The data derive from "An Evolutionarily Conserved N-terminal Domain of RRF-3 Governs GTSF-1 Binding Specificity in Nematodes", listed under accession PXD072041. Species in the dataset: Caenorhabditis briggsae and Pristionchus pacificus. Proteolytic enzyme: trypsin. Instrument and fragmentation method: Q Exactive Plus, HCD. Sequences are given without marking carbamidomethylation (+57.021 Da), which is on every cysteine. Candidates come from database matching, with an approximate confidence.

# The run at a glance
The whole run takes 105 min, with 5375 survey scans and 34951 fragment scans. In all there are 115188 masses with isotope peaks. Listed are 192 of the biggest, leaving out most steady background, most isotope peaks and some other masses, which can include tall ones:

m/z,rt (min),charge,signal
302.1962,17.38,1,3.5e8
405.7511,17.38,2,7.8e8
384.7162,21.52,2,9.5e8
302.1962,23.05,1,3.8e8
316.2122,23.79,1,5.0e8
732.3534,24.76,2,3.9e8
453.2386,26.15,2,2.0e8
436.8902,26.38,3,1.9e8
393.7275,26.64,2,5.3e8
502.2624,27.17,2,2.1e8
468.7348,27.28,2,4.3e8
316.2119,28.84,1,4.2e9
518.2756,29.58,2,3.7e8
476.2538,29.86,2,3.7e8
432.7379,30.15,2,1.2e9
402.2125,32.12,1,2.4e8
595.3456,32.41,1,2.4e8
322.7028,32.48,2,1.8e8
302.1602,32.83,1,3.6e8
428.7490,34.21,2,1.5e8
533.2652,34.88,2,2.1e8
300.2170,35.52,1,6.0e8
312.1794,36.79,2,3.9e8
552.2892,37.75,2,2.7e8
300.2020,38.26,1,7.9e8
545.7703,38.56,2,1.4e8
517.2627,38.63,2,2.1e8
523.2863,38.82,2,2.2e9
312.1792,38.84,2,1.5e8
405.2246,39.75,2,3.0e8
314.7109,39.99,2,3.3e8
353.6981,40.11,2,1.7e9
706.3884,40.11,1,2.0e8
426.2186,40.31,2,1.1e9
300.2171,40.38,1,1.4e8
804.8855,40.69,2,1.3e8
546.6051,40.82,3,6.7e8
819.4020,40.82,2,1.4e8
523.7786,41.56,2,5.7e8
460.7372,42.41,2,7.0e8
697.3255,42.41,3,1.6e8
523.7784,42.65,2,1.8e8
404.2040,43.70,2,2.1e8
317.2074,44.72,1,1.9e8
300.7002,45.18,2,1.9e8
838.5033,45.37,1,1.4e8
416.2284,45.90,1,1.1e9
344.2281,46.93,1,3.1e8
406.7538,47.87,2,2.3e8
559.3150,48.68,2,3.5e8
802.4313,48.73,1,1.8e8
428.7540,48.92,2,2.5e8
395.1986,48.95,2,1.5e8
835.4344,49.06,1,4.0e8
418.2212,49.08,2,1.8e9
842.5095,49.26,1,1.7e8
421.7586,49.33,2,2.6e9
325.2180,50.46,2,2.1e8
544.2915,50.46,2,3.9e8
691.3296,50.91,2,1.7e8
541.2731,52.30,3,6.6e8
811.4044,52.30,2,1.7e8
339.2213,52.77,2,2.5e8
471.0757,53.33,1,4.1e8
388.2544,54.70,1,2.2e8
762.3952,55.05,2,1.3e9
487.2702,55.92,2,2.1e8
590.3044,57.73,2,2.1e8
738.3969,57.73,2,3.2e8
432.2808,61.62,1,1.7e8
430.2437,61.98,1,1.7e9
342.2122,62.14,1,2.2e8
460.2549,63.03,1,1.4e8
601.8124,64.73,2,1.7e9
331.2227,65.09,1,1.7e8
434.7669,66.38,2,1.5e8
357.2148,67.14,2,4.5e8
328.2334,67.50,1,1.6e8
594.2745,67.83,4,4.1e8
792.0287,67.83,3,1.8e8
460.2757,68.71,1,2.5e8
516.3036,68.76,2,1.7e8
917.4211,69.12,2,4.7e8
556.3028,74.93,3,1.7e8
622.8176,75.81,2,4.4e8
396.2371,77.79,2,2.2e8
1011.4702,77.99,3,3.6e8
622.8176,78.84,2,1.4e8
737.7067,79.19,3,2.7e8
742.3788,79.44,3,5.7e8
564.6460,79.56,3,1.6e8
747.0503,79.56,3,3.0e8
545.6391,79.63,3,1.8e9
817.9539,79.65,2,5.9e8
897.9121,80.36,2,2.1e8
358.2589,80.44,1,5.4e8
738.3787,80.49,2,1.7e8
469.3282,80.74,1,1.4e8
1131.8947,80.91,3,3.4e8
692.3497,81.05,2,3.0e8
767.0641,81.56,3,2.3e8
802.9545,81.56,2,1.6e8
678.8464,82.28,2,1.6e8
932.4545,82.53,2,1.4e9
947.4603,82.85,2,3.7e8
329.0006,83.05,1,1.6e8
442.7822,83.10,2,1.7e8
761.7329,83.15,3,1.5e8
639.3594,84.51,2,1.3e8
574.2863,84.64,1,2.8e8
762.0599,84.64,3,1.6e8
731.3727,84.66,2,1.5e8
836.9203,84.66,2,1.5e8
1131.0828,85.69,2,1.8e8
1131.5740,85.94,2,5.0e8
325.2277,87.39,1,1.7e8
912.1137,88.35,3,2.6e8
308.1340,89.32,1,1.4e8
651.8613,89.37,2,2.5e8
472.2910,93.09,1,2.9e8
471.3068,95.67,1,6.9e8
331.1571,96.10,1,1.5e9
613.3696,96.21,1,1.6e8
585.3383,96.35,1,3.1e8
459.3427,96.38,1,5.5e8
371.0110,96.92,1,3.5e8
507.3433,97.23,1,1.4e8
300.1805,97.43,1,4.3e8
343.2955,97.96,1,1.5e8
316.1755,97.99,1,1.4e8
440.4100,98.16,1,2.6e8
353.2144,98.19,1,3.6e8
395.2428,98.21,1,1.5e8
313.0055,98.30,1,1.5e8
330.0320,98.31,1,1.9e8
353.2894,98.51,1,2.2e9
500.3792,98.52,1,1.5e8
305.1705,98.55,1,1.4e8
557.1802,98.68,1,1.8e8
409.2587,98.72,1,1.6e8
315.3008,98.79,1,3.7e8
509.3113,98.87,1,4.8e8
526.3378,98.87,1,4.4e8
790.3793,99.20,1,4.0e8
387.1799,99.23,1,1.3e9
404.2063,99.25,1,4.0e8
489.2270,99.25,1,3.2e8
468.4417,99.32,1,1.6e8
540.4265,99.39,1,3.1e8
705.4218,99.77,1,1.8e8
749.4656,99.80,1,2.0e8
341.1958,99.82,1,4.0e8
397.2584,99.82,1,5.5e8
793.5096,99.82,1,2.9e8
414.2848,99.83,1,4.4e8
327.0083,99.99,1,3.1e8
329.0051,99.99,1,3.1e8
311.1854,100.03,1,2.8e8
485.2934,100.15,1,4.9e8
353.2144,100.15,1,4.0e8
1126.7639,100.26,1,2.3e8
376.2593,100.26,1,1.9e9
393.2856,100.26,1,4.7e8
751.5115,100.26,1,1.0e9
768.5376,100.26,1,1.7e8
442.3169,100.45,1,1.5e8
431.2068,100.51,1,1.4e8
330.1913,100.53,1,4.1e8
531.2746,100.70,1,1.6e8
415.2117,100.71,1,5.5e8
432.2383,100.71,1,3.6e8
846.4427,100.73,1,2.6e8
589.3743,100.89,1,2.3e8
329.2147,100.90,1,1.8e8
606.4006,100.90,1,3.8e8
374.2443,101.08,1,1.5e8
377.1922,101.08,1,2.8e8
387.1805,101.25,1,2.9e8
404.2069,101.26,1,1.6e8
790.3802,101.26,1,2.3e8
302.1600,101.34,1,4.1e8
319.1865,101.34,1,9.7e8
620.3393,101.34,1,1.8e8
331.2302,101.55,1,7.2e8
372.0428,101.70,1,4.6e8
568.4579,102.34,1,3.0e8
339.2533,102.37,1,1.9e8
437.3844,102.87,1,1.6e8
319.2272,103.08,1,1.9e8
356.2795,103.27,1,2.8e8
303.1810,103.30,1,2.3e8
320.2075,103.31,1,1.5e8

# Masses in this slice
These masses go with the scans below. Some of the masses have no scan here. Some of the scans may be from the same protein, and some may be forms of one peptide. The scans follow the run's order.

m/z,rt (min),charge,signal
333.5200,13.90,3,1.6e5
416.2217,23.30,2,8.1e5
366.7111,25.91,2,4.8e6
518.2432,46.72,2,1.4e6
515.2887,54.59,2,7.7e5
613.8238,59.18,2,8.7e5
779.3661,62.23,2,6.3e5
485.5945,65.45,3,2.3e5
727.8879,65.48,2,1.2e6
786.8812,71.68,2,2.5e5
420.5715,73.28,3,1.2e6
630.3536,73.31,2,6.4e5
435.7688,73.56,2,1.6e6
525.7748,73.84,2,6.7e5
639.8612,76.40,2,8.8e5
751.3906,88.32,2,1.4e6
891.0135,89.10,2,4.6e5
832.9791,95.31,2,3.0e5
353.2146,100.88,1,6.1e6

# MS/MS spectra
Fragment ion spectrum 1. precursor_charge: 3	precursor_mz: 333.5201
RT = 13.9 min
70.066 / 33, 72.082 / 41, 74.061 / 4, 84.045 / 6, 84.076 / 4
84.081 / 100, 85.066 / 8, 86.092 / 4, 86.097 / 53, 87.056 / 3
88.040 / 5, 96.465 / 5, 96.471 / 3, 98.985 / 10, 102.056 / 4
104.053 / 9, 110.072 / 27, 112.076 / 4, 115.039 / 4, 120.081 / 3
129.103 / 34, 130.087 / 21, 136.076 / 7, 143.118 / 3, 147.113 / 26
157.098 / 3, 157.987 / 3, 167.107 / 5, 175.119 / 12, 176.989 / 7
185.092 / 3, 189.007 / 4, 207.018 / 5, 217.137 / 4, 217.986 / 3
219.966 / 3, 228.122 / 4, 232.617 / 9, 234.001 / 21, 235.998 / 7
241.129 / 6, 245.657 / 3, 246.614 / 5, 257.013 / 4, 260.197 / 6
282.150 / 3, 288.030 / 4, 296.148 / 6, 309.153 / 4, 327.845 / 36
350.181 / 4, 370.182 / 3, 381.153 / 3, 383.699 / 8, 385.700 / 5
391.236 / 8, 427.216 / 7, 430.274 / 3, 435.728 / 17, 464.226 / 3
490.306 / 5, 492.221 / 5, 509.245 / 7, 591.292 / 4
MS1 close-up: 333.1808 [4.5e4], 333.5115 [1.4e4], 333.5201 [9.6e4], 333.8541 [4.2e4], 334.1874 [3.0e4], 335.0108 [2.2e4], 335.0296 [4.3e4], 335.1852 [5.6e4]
Annotation: 147.113 y1; 74.061 y1 2+; 260.197 y2; 391.236 y3; 490.306 y4; 245.657 y4 2+; 435.728 y7 2+; 509.245 b4; 370.182 b6 2+; 129.103 y1-H2O; 130.087 y1-NH3; 427.216 y7-NH3 2+; 492.221 b4-NH3; 246.614 b4-NH3 2+; 591.292 b5-NH3; 296.148 b5-NH3 2+; 327.845 precursor-NH3 3+; 381.153 internal-NEH; 72.082 V immonium; 84.045 E-H2O immonium; 84.081 K-NH3 immonium; 86.097 L/I immonium; 87.056 N immonium; 102.056 E immonium; 104.053 M immonium; 110.072 H immonium
Peptide call: KNEHVMIK - 0.98
Source protein: RNA methyltransferase (WBGene00112183, A0A2A6B685, Pristionchus pacificus)

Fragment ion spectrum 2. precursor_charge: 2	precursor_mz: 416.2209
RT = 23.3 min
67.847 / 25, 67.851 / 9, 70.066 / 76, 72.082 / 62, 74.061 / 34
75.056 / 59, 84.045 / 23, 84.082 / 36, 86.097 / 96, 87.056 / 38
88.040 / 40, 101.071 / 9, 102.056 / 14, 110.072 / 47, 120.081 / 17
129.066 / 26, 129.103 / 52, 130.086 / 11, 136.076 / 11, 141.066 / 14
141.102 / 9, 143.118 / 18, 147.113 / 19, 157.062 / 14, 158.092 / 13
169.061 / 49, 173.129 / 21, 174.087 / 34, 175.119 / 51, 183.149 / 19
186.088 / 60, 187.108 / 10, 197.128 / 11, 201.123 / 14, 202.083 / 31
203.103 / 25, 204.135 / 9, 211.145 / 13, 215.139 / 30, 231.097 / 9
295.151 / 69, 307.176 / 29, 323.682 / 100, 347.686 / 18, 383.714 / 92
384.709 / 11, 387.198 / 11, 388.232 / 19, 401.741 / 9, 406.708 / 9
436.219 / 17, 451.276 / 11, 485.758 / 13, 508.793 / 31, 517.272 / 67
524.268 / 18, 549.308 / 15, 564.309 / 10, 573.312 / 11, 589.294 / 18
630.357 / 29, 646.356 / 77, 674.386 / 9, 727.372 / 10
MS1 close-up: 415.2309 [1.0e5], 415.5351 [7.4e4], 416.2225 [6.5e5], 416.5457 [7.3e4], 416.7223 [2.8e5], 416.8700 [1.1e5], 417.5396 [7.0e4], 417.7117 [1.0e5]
Annotation: 175.119 y1; 388.232 y3; 517.272 y4; 630.357 y5; 202.083 b2; 158.092 y1-NH3; 87.056 a1; 174.087 a2; 72.082 V immonium; 84.045 E-H2O immonium; 86.097 L/I immonium; 102.056 E immonium
Peptide call: NSIEVNR - 0.95
Source protein: Sec-24.1 (WBGene00103135, A0A2A6BEM5, Pristionchus pacificus)

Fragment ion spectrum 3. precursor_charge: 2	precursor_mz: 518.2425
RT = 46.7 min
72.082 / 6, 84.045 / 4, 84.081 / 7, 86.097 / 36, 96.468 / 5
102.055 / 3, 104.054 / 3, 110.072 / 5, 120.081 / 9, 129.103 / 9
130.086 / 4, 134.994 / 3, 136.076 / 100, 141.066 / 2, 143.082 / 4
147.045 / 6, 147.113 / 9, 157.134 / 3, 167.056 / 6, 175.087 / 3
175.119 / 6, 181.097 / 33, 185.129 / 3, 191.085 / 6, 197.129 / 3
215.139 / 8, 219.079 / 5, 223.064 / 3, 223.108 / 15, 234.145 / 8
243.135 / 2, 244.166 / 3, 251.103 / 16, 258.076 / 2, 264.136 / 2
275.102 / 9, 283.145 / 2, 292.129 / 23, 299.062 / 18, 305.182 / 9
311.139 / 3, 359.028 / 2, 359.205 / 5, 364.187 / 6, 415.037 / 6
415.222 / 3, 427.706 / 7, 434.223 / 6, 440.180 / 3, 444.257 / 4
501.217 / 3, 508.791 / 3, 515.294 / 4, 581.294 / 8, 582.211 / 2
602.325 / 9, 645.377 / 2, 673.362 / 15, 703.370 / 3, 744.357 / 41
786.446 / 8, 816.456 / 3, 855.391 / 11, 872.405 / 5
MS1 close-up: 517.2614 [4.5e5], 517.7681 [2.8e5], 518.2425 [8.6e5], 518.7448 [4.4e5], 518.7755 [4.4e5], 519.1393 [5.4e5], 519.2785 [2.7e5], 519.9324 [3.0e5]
Annotation: 147.113 y1; 234.145 y2; 305.182 y3; 434.223 y4; 581.294 y5; 744.357 y6; 292.129 b2; 129.103 y1-H2O; 130.086 y1-NH3; 855.391 y7-NH3; 427.706 y7-H2O 2+; 275.102 b2-NH3; 264.136 a2; 283.145 internal-YF-CO; 311.139 internal-YF; 440.180 internal-YFE; 84.045 E-H2O immonium; 84.081 K-NH3 immonium; 102.055 E immonium; 120.081 F immonium; 136.076 Y immonium
Peptide call: YQYFEASK - 0.99
Source protein: Sec-24.1 (WBGene00103135, A0A2A6BEM5, Pristionchus pacificus)

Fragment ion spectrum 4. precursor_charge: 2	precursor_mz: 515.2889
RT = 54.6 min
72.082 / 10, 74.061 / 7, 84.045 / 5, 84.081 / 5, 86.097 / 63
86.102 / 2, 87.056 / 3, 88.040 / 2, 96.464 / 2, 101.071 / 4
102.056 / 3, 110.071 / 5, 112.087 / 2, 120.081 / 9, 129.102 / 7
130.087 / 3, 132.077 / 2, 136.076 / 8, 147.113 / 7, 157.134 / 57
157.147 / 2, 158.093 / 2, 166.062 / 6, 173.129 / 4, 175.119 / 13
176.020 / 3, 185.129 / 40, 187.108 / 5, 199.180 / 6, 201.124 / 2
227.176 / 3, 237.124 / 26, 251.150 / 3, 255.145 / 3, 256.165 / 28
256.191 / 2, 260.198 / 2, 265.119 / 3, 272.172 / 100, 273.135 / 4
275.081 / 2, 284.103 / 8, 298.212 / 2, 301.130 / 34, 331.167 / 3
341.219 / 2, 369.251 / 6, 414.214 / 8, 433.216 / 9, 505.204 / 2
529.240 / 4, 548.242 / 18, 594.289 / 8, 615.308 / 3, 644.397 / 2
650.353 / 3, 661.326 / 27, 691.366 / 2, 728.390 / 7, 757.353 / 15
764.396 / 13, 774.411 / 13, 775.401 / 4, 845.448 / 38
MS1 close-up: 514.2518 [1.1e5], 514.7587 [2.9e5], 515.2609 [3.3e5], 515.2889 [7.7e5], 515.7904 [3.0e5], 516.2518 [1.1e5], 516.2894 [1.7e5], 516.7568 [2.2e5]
Annotation: 175.119 y1; 433.216 y4; 548.242 y5; 661.326 y6; 331.167 y6 2+; 774.411 y7; 845.448 y8; 185.129 b2; 256.165 b3; 369.251 b4; 158.093 y1-NH3; 157.134 a2; 199.180 internal-LI-CO; 227.176 internal-LI; 298.212 internal-IAL; 86.097 L/I immonium; 87.056 N immonium; 88.040 D immonium; 112.087 R-NH3 immonium
Peptide call: AIALIDNGSR - 0.99
Source protein: Sec-24.1 (WBGene00103135, A0A2A6BEM5, Pristionchus pacificus)
Apparently also in the isolation window: YHIDLDPR (2+), giving 272.172 y2; 301.130 b2; 414.214 b3; 529.240 b4; 615.308 y5; 728.390 y6; 757.353 b6

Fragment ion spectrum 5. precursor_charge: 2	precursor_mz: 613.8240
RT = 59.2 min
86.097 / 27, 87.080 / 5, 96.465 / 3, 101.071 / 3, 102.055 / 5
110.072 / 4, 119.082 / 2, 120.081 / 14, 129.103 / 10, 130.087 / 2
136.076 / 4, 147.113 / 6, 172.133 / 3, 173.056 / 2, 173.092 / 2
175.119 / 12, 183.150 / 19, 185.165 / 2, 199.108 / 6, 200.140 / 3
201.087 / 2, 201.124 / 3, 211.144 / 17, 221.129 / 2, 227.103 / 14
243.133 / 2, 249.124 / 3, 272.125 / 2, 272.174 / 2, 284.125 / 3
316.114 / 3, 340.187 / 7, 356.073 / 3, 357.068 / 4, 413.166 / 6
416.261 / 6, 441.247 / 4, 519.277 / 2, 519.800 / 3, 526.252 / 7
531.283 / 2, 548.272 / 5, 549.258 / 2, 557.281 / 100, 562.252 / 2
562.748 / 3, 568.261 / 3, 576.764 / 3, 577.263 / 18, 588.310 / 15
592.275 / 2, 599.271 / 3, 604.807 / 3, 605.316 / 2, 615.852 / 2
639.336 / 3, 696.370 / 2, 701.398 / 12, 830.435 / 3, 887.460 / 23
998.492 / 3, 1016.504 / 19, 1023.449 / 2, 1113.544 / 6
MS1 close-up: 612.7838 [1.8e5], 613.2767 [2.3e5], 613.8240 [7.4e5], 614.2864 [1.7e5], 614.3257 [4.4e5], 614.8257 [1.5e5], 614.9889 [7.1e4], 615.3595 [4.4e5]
Annotation: 175.119 y1; 416.261 y3; 531.283 y4; 588.310 y5; 701.398 y6; 830.435 y7; 887.460 y8; 1016.504 y9; 1113.544 y10; 557.281 y10 2+; 211.144 b2; 340.187 b3; 526.252 b5; 639.336 b6; 998.492 y9-H2O; 548.272 y10-H2O 2+; 183.150 a2; 605.316 precursor-NH3 2+; 173.056 internal-GD; 199.108 internal-PE-CO; 227.103 internal-PE; 243.133 internal-EL; 284.125 internal-PEG; 316.114 internal-EGE; 413.166 internal-PEGE; 86.097 L/I immonium; 101.071 Q immonium; 102.055 E immonium
Peptide call: LPEGELGDQIR - 0.99
Source protein: RNA methyltransferase (WBGene00112183, A0A2A6B685, Pristionchus pacificus)

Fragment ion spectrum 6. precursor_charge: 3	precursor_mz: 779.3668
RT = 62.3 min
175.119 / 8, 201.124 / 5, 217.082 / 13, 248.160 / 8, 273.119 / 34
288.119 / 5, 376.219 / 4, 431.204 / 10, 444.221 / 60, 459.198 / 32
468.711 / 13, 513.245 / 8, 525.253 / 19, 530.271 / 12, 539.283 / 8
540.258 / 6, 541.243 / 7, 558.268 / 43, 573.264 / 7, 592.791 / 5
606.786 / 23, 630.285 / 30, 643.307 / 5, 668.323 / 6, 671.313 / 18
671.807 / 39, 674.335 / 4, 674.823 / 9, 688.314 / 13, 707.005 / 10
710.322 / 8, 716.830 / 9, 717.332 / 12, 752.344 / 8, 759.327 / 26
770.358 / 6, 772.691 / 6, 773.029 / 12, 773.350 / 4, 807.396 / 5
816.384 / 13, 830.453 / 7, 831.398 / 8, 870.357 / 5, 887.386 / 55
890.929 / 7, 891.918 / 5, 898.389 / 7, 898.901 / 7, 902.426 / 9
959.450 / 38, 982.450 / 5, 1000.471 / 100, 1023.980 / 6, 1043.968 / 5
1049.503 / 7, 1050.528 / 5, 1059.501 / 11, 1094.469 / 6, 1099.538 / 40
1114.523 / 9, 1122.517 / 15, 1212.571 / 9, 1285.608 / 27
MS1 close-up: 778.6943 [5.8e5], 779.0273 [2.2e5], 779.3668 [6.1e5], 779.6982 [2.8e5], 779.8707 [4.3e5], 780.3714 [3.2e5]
Annotation: 248.160 y2; 376.219 y4; 539.283 y5; 668.323 y6; 831.398 y7; 902.426 y8; 959.450 y9; 1122.517 y10; 890.929 y15 2+; 1023.980 y17 2+; 1059.501 y18 2+; 217.082 b2; 288.119 b3; 710.322 b6; 468.711 b8 2+; 1049.503 b9; 525.253 b9 2+; 1212.571 b10; 606.786 b10 2+; 688.314 b11 2+; 716.830 b12 2+; 752.344 b13 2+; 898.389 b15 2+; 1043.968 b18 2+; 772.691 precursor-H2O 3+; 773.029 precursor-NH3 3+; 717.332 b12 2+ isotope
Peptide call: TDAEHRPELYYGAYEYGATK with an M+2 precursor - 0.99
Source protein: Sec-24.1 (WBGene00103135, A0A2A6BEM5, Pristionchus pacificus)

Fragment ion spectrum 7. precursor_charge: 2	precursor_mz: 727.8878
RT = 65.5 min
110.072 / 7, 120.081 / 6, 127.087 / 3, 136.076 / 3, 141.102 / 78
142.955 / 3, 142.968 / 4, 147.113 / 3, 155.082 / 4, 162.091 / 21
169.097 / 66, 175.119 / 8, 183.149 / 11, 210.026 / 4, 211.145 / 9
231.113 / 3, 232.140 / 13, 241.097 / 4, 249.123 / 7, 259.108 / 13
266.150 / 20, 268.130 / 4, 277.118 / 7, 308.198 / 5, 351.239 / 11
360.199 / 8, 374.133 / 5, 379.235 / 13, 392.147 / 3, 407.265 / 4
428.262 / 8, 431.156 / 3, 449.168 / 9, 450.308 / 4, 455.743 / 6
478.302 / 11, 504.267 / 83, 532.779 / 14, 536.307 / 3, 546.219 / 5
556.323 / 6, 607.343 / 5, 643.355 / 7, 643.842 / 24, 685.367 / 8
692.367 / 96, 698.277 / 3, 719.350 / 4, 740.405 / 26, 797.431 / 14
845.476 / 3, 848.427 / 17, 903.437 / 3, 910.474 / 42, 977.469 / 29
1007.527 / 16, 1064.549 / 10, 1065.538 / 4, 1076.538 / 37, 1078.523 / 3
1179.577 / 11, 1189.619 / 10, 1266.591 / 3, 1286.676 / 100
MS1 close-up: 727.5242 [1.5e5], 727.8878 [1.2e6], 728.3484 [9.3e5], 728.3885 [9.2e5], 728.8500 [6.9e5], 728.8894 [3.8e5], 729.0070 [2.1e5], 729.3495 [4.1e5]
Annotation: 175.119 y1; 428.262 y4; 556.323 y5; 685.367 y6; 848.427 y7; 977.469 y8; 1076.538 y9; 1189.619 y10; 1286.676 y11; 643.842 y11 2+; 692.367 y12 2+; 169.097 b2; 266.150 b3; 379.235 b4; 478.302 b5; 607.343 b6; 141.102 a2; 351.239 a4; 450.308 a5; 127.087 internal-GP-CO; 155.082 internal-GP; 183.149 internal-PI-CO; 211.145 internal-PI; 308.198 internal-PPI; 407.265 internal-PPIV; 536.307 internal-PPIVE; 136.076 Y immonium
Peptide call: APPIVEYEQGPVR - 0.99
Source protein: Sec-24.1 (WBGene00103135, A0A2A6BEM5, Pristionchus pacificus)

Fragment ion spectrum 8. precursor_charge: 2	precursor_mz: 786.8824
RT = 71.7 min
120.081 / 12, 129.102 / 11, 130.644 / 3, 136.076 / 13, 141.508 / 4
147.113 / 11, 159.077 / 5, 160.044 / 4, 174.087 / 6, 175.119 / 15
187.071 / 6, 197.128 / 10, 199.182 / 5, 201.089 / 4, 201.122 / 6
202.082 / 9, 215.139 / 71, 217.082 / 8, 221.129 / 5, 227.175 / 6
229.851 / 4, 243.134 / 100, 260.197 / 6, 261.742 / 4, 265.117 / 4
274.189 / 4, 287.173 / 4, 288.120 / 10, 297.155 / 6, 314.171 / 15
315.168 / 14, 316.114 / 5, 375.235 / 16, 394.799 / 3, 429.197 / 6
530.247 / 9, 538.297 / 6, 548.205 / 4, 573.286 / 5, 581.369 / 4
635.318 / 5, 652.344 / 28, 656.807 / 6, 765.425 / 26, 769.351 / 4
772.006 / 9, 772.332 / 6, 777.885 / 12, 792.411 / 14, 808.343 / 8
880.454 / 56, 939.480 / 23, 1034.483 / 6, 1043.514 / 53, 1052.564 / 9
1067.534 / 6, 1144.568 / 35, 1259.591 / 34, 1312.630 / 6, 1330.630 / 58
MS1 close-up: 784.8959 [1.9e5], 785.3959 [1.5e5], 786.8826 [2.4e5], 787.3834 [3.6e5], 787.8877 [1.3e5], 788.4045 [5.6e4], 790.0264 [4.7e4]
Annotation: 175.119 y1; 274.189 y2; 375.235 y3; 538.297 y4; 652.344 y5; 765.425 y6; 880.454 y7; 1043.514 y8; 1144.568 y9; 1259.591 y10; 1330.630 y11; 243.134 b2; 314.171 b3; 429.197 b4; 530.247 b5; 808.343 b7; 635.318 y5-NH3; 1312.630 y11-H2O; 656.807 y11-H2O 2+; 215.139 a2; 777.885 precursor-H2O 2+; 159.077 internal-AD-CO; 187.071 internal-AD; 201.089 internal-EA; 201.122 internal-TV; 217.082 internal-DT; 265.117 internal-TY; 288.120 internal-ADT; 316.114 internal-EAD; 136.076 Y immonium
Peptide call: LEADTYDINYTVR - 0.99
Source protein: Tni-4 (WBGene00099181, A0A2A6CUK9, Pristionchus pacificus)

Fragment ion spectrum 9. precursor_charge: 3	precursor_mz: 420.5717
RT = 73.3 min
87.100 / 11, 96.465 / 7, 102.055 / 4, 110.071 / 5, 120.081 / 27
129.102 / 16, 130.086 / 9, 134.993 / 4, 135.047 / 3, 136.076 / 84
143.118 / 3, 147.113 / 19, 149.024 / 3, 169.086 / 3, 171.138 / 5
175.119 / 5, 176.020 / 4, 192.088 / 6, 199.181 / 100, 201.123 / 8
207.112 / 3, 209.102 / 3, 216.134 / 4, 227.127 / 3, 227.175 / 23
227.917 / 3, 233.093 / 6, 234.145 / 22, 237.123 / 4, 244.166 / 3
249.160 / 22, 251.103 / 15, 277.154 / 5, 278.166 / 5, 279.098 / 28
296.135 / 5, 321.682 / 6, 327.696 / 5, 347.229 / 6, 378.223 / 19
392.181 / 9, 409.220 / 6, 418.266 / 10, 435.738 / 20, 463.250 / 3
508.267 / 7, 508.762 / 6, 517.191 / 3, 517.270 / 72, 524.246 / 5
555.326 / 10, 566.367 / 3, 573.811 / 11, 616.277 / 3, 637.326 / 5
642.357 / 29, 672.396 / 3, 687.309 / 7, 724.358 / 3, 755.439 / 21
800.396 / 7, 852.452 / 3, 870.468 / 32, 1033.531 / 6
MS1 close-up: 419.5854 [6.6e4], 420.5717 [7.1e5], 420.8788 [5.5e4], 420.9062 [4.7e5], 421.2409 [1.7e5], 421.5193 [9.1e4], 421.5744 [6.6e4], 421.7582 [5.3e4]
Annotation: 147.113 y1; 234.145 y2; 347.229 y3; 418.266 y4; 555.326 y5; 278.166 y5 2+; 642.357 y6; 321.682 y6 2+; 755.439 y7; 378.223 y7 2+; 870.468 y8; 435.738 y8 2+; 1033.531 y9; 517.270 y9 2+; 573.811 y10 2+; 227.175 b2; 129.102 y1-H2O; 130.086 y1-NH3; 216.134 y2-H2O; 201.123 y4-NH3 2+; 852.452 y8-H2O; 508.267 y9-H2O 2+; 199.181 a2; 209.102 internal-HA; 249.160 internal-LY-CO; 251.103 internal-YD-CO; 277.154 internal-LY; 279.098 internal-YD; 296.135 internal-SHA; 392.181 internal-LYD; 409.220 internal-LSHA; 110.071 H immonium; 136.076 Y immonium
Peptide call: LLYDLSHAISK - 0.99
Source protein: Sec-24.1 (WBGene00103135, A0A2A6BEM5, Pristionchus pacificus)

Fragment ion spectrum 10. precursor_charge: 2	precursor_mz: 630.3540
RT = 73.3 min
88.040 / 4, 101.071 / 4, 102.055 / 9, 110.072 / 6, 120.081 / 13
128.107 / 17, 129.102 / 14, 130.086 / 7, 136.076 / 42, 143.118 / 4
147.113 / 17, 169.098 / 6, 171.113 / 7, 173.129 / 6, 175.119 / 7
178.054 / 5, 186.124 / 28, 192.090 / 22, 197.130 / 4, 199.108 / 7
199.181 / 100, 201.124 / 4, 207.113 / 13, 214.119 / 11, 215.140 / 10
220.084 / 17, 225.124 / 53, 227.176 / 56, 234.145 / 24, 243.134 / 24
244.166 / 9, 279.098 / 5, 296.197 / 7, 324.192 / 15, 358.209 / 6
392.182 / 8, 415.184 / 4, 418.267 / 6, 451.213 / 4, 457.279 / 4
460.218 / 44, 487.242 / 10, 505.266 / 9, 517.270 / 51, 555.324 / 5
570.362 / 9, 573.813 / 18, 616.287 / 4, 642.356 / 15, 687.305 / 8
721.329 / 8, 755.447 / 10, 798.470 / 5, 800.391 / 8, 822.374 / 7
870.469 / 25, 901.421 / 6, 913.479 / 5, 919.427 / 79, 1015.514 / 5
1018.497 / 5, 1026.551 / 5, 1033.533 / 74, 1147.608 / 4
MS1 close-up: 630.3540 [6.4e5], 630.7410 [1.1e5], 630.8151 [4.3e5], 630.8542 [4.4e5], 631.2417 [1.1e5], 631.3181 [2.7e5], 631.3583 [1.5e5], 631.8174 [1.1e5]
The same neutral mass as scan 9, at another charge and at about the same time. Recurring here: scan 9's y4, y5, y6, y7, y8, y9, y9 2+ and y10 2+.
Annotation: 147.113 y1; 234.145 y2; 418.267 y4; 555.324 y5; 642.356 y6; 755.447 y7; 870.469 y8; 1033.533 y9; 517.270 y9 2+; 573.813 y10 2+; 227.176 b2; 505.266 b4; 913.479 b8; 129.102 y1-H2O; 130.086 y1-NH3; 1015.514 y9-H2O; 199.181 a2; 173.129 internal-LS-CO; 201.124 internal-LS; 279.098 internal-YD; 392.182 internal-LYD; 88.040 D immonium; 110.072 H immonium; 136.076 Y immonium
Peptide call: LLYDLSHAISK - 0.99
Source protein: Sec-24.1 (WBGene00103135, A0A2A6BEM5, Pristionchus pacificus)

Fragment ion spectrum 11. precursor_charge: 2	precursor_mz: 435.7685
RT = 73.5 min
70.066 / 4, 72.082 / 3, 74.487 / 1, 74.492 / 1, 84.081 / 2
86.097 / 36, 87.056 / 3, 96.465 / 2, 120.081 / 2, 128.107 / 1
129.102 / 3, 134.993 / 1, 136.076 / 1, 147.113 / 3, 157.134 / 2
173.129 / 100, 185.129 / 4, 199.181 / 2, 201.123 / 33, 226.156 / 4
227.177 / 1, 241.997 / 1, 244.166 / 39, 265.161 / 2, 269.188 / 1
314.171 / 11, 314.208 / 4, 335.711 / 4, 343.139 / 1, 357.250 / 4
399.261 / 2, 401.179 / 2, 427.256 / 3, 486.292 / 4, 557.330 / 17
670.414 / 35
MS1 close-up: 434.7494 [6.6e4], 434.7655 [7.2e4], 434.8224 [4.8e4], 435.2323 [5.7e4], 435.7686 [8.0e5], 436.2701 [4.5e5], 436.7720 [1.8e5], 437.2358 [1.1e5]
Annotation: 147.113 y1; 244.166 y2; 357.250 y3; 486.292 y4; 557.330 y5; 670.414 y6; 335.711 y6 2+; 201.123 b2; 314.208 b3; 129.102 y1-H2O; 226.156 y2-H2O; 173.129 a2; 427.256 precursor-NH3 2+; 157.134 internal-LA-CO; 185.129 internal-LA; 199.181 internal-LL-CO; 227.177 internal-LL; 314.171 internal-LAE; 70.066 P immonium; 84.081 K-NH3 immonium; 86.097 L/I immonium
Peptide call: SLLAEIPK - 0.99
Source protein: Sec-24.1 (WBGene00103135, A0A2A6BEM5, Pristionchus pacificus)

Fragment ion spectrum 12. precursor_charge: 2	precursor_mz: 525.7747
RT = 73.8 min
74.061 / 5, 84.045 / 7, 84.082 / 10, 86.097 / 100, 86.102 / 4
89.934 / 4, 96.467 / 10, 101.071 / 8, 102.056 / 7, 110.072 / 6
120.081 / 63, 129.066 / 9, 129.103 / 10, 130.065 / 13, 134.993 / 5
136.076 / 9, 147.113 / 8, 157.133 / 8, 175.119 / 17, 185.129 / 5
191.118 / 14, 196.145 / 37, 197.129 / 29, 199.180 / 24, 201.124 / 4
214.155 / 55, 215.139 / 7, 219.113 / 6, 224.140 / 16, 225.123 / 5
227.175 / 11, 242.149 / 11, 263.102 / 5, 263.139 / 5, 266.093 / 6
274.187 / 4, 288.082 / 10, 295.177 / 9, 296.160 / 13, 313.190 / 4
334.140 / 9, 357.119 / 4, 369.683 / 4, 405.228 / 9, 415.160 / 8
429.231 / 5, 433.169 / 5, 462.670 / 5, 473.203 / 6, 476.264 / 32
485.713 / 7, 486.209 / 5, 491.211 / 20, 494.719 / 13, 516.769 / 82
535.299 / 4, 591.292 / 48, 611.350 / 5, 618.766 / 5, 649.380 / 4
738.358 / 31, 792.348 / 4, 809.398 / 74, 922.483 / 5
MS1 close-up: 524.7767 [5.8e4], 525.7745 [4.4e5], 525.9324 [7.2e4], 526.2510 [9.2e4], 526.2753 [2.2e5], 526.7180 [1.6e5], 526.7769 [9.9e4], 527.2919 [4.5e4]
Annotation: 175.119 y1; 274.187 y2; 405.228 y3; 476.264 y4; 591.292 y5; 738.358 y6; 369.683 y6 2+; 809.398 y7; 922.483 y8; 242.149 b2; 313.190 b3; 224.140 b2-H2O; 225.123 b2-NH3; 295.177 b3-H2O; 296.160 b3-NH3; 101.071 a1; 214.155 a2; 516.769 precursor-H2O 2+; 157.133 internal-IA-CO; 185.129 internal-IA; 191.118 internal-AF-CO; 219.113 internal-AF; 263.102 internal-FD; 334.140 internal-AFD; 84.045 Q-NH3 immonium; 86.097 L/I immonium; 120.081 F immonium
Peptide call: QIAFDAMVR - 0.99
Source protein: Sec-24.1 (WBGene00103135, A0A2A6BEM5, Pristionchus pacificus)

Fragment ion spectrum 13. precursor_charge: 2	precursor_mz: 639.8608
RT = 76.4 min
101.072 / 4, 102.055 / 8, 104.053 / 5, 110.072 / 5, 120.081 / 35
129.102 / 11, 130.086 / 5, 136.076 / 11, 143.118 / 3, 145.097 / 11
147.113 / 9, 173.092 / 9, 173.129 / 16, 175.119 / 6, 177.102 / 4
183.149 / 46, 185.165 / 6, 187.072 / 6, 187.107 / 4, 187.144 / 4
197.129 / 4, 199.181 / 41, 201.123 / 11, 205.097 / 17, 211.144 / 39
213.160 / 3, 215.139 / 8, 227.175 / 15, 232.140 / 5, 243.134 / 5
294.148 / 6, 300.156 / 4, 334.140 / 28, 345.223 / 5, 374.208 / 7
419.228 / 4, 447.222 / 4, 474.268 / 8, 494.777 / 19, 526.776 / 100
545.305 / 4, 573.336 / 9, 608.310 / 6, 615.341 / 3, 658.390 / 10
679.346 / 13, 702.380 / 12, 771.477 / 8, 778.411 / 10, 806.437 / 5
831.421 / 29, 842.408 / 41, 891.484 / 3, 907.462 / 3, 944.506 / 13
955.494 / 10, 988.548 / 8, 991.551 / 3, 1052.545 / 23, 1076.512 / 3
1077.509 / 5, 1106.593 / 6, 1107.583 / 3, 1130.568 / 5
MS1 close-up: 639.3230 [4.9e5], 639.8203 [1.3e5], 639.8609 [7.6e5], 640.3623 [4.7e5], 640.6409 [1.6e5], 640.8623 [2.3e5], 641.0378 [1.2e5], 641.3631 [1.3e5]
Annotation: 147.113 y1; 294.148 y2; 608.310 y5; 679.346 y6; 842.408 y7; 955.494 y8; 1052.545 y9; 526.776 y9 2+; 227.175 b2; 129.102 y1-H2O; 130.086 y1-NH3; 778.411 y7-CH4SO; 988.548 y9-CH4SO; 494.777 y9-CH4SO 2+; 199.181 a2; 374.208 internal-PLY; 104.053 M immonium; 136.076 Y immonium
Peptide call: LLPLYANSIM[+15.9949]K - 0.99
Source protein: Sec-24.1 (WBGene00103135, A0A2A6BEM5, Pristionchus pacificus)

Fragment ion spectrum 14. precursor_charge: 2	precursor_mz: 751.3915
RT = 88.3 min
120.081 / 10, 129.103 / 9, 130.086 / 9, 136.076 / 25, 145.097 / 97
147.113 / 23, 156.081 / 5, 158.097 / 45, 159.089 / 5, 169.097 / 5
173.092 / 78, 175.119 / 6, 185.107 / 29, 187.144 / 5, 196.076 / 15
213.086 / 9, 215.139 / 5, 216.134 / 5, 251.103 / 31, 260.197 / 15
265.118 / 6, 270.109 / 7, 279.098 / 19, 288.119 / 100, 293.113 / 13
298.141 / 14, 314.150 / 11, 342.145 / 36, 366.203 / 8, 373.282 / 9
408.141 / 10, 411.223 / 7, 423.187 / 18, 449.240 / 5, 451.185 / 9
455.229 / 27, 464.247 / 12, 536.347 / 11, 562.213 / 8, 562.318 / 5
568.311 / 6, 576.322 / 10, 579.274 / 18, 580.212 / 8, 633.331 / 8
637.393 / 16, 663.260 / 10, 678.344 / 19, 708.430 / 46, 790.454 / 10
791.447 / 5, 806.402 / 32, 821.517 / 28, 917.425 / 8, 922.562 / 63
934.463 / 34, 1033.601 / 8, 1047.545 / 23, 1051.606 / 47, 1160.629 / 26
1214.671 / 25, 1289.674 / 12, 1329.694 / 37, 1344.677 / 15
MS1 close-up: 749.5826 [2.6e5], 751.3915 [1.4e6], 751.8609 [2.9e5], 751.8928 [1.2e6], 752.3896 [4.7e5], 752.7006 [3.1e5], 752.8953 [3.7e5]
Annotation: 147.113 y1; 260.197 y2; 373.282 y3; 536.347 y4; 637.393 y5; 708.430 y6; 821.517 y7; 922.562 y8; 1051.606 y9; 1214.671 y10; 1329.694 y11; 173.092 b2; 288.119 b3; 451.185 b4; 129.103 y1-H2O; 130.086 y1-NH3; 1033.601 y9-H2O; 270.109 b3-H2O; 562.213 b5-H2O; 663.260 b6-H2O; 145.097 a2; 423.187 a4; 187.144 internal-TI-CO; 215.139 internal-TI; 251.103 internal-DY-CO; 265.118 internal-TY; 279.098 internal-DY; 293.113 internal-YE; 408.141 internal-DYE; 449.240 internal-IATY; 136.076 Y immonium
Peptide call: TADYETIATYLLK - 0.99
Source protein: Sec-24.1 (WBGene00103135, A0A2A6BEM5, Pristionchus pacificus)

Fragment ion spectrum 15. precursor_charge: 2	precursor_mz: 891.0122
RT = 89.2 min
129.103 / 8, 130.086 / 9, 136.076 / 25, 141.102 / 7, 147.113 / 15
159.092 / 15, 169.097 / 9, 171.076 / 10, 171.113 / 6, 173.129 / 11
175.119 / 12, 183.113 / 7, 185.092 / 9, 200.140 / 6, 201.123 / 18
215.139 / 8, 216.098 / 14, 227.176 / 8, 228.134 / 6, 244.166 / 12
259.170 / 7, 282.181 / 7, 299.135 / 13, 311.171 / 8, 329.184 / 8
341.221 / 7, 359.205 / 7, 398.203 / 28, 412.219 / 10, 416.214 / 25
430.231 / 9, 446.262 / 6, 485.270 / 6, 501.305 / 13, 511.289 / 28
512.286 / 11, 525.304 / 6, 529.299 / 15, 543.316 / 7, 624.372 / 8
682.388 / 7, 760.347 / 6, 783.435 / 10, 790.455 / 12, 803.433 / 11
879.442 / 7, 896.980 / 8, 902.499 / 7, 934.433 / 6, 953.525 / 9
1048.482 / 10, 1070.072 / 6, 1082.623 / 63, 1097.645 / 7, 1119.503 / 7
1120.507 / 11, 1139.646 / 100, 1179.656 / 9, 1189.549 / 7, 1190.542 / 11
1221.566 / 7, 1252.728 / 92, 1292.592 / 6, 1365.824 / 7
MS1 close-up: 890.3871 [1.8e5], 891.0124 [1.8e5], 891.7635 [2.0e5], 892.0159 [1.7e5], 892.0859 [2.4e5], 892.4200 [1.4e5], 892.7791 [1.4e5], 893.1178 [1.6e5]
Annotation: 147.113 y1; 446.262 y4; 1082.623 y11; 1139.646 y12; 1252.728 y13; 1365.824 y14; 201.123 b2; 416.214 b4; 529.299 b5; 129.103 y1-H2O; 130.086 y1-NH3; 183.113 b2-H2O; 398.203 b4-H2O; 511.289 b5-H2O; 624.372 b6-H2O; 173.129 a2; 501.305 a5; 141.102 internal-PA-CO; 169.097 internal-PA; 171.113 internal-LG; 200.140 internal-VQ-CO; 215.139 internal-TI; 216.098 internal-TN; 227.176 internal-IL; 228.134 internal-VQ; 311.171 internal-NTI-H2O; 329.184 internal-NTI; 430.231 internal-TNTI
Peptide call: VTNTILGPAVQAGLDALK - 0.90
Source protein: Sec-24.1 (WBGene00103135, A0A2A6BEM5, Pristionchus pacificus)

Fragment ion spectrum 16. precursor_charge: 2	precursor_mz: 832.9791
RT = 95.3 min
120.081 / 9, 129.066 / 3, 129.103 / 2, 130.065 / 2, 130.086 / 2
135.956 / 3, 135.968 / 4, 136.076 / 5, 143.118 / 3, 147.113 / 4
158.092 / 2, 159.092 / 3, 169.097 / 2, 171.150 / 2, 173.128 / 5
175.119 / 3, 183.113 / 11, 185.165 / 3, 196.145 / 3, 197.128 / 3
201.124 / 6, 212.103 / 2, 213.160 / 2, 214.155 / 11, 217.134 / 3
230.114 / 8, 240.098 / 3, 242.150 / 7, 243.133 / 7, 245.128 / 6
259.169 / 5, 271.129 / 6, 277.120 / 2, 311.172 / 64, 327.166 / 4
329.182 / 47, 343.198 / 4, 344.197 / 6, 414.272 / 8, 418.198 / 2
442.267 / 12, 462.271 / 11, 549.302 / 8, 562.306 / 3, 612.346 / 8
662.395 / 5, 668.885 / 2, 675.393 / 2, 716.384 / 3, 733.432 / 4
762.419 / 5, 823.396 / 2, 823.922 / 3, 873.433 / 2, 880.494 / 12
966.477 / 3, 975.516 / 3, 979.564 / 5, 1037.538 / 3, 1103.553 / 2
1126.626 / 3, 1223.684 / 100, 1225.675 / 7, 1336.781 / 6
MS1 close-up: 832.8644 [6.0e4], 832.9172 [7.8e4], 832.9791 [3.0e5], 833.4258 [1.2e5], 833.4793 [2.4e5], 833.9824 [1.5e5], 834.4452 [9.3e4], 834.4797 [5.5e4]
Annotation: 147.113 y1; 462.271 y4; 549.302 y5; 662.395 y6; 733.432 y7; 880.494 y8; 979.564 y9; 1126.626 y10; 1223.684 y11; 612.346 y11 2+; 1336.781 y12; 668.885 y12 2+; 201.124 b2; 329.182 b3; 442.267 b4; 129.103 y1-H2O; 130.086 y1-NH3; 183.113 b2-H2O; 311.172 b3-H2O; 173.128 a2; 414.272 a4; 212.103 internal-TQ-H2O; 214.155 internal-QI-CO; 217.134 internal-PF-CO; 230.114 internal-TQ; 242.150 internal-QI; 245.128 internal-PF; 343.198 internal-TQI; 344.197 internal-PFV; 562.306 internal-PFVFA; 120.081 F immonium
Peptide call: VTQIPFVFALSPFAK - 0.99
Source protein: Sec-24.1 (WBGene00103135, A0A2A6BEM5, Pristionchus pacificus)

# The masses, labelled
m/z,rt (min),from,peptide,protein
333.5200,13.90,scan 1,KNEHVMIK,RNA methyltransferase (A0A2A6B685)
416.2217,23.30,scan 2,NSIEVNR,Sec-24.1 (A0A2A6BEM5)
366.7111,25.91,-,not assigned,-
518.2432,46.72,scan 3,YQYFEASK,Sec-24.1 (A0A2A6BEM5)
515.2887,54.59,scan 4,AIALIDNGSR,Sec-24.1 (A0A2A6BEM5)
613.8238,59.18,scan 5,LPEGELGDQIR,RNA methyltransferase (A0A2A6B685)
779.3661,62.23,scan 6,TDAEHRPELYYGAYEYGATK with an M+2 precursor,Sec-24.1 (A0A2A6BEM5)
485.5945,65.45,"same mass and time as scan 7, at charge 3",APPIVEYEQGPVR,Sec-24.1 (A0A2A6BEM5)
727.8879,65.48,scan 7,APPIVEYEQGPVR,Sec-24.1 (A0A2A6BEM5)
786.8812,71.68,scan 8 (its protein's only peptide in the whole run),LEADTYDINYTVR,Tni-4 (A0A2A6CUK9) (rests on one peptide)
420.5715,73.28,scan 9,LLYDLSHAISK,Sec-24.1 (A0A2A6BEM5)
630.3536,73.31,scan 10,LLYDLSHAISK,Sec-24.1 (A0A2A6BEM5)
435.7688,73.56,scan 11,SLLAEIPK,Sec-24.1 (A0A2A6BEM5)
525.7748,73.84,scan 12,QIAFDAMVR,Sec-24.1 (A0A2A6BEM5)
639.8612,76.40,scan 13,LLPLYANSIM[+15.9949]K,Sec-24.1 (A0A2A6BEM5)
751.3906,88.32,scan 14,TADYETIATYLLK,Sec-24.1 (A0A2A6BEM5)
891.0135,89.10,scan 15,VTNTILGPAVQAGLDALK,Sec-24.1 (A0A2A6BEM5)
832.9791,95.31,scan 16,VTQIPFVFALSPFAK,Sec-24.1 (A0A2A6BEM5)
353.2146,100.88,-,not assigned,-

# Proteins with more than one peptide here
- Scans 1 and 5: 2 peptides of RNA methyltransferase (WBGene00112183, A0A2A6B685, Pristionchus pacificus). These scans cover residues 1930-1937 and 2019-2029 of its 2062 residues.
- Scans 2, 3, 4, 6, 7, 9, 10, 11, 12, 13, 14, 15 and 16: 12 peptides of Sec-24.1 (WBGene00103135, A0A2A6BEM5, Pristionchus pacificus). These scans cover residues 415-429, 436-448, 495-514, 622-629, 636-653, 745-752, 757-776, 862-881, 924-934 and 1059-1068 of its 1117 residues.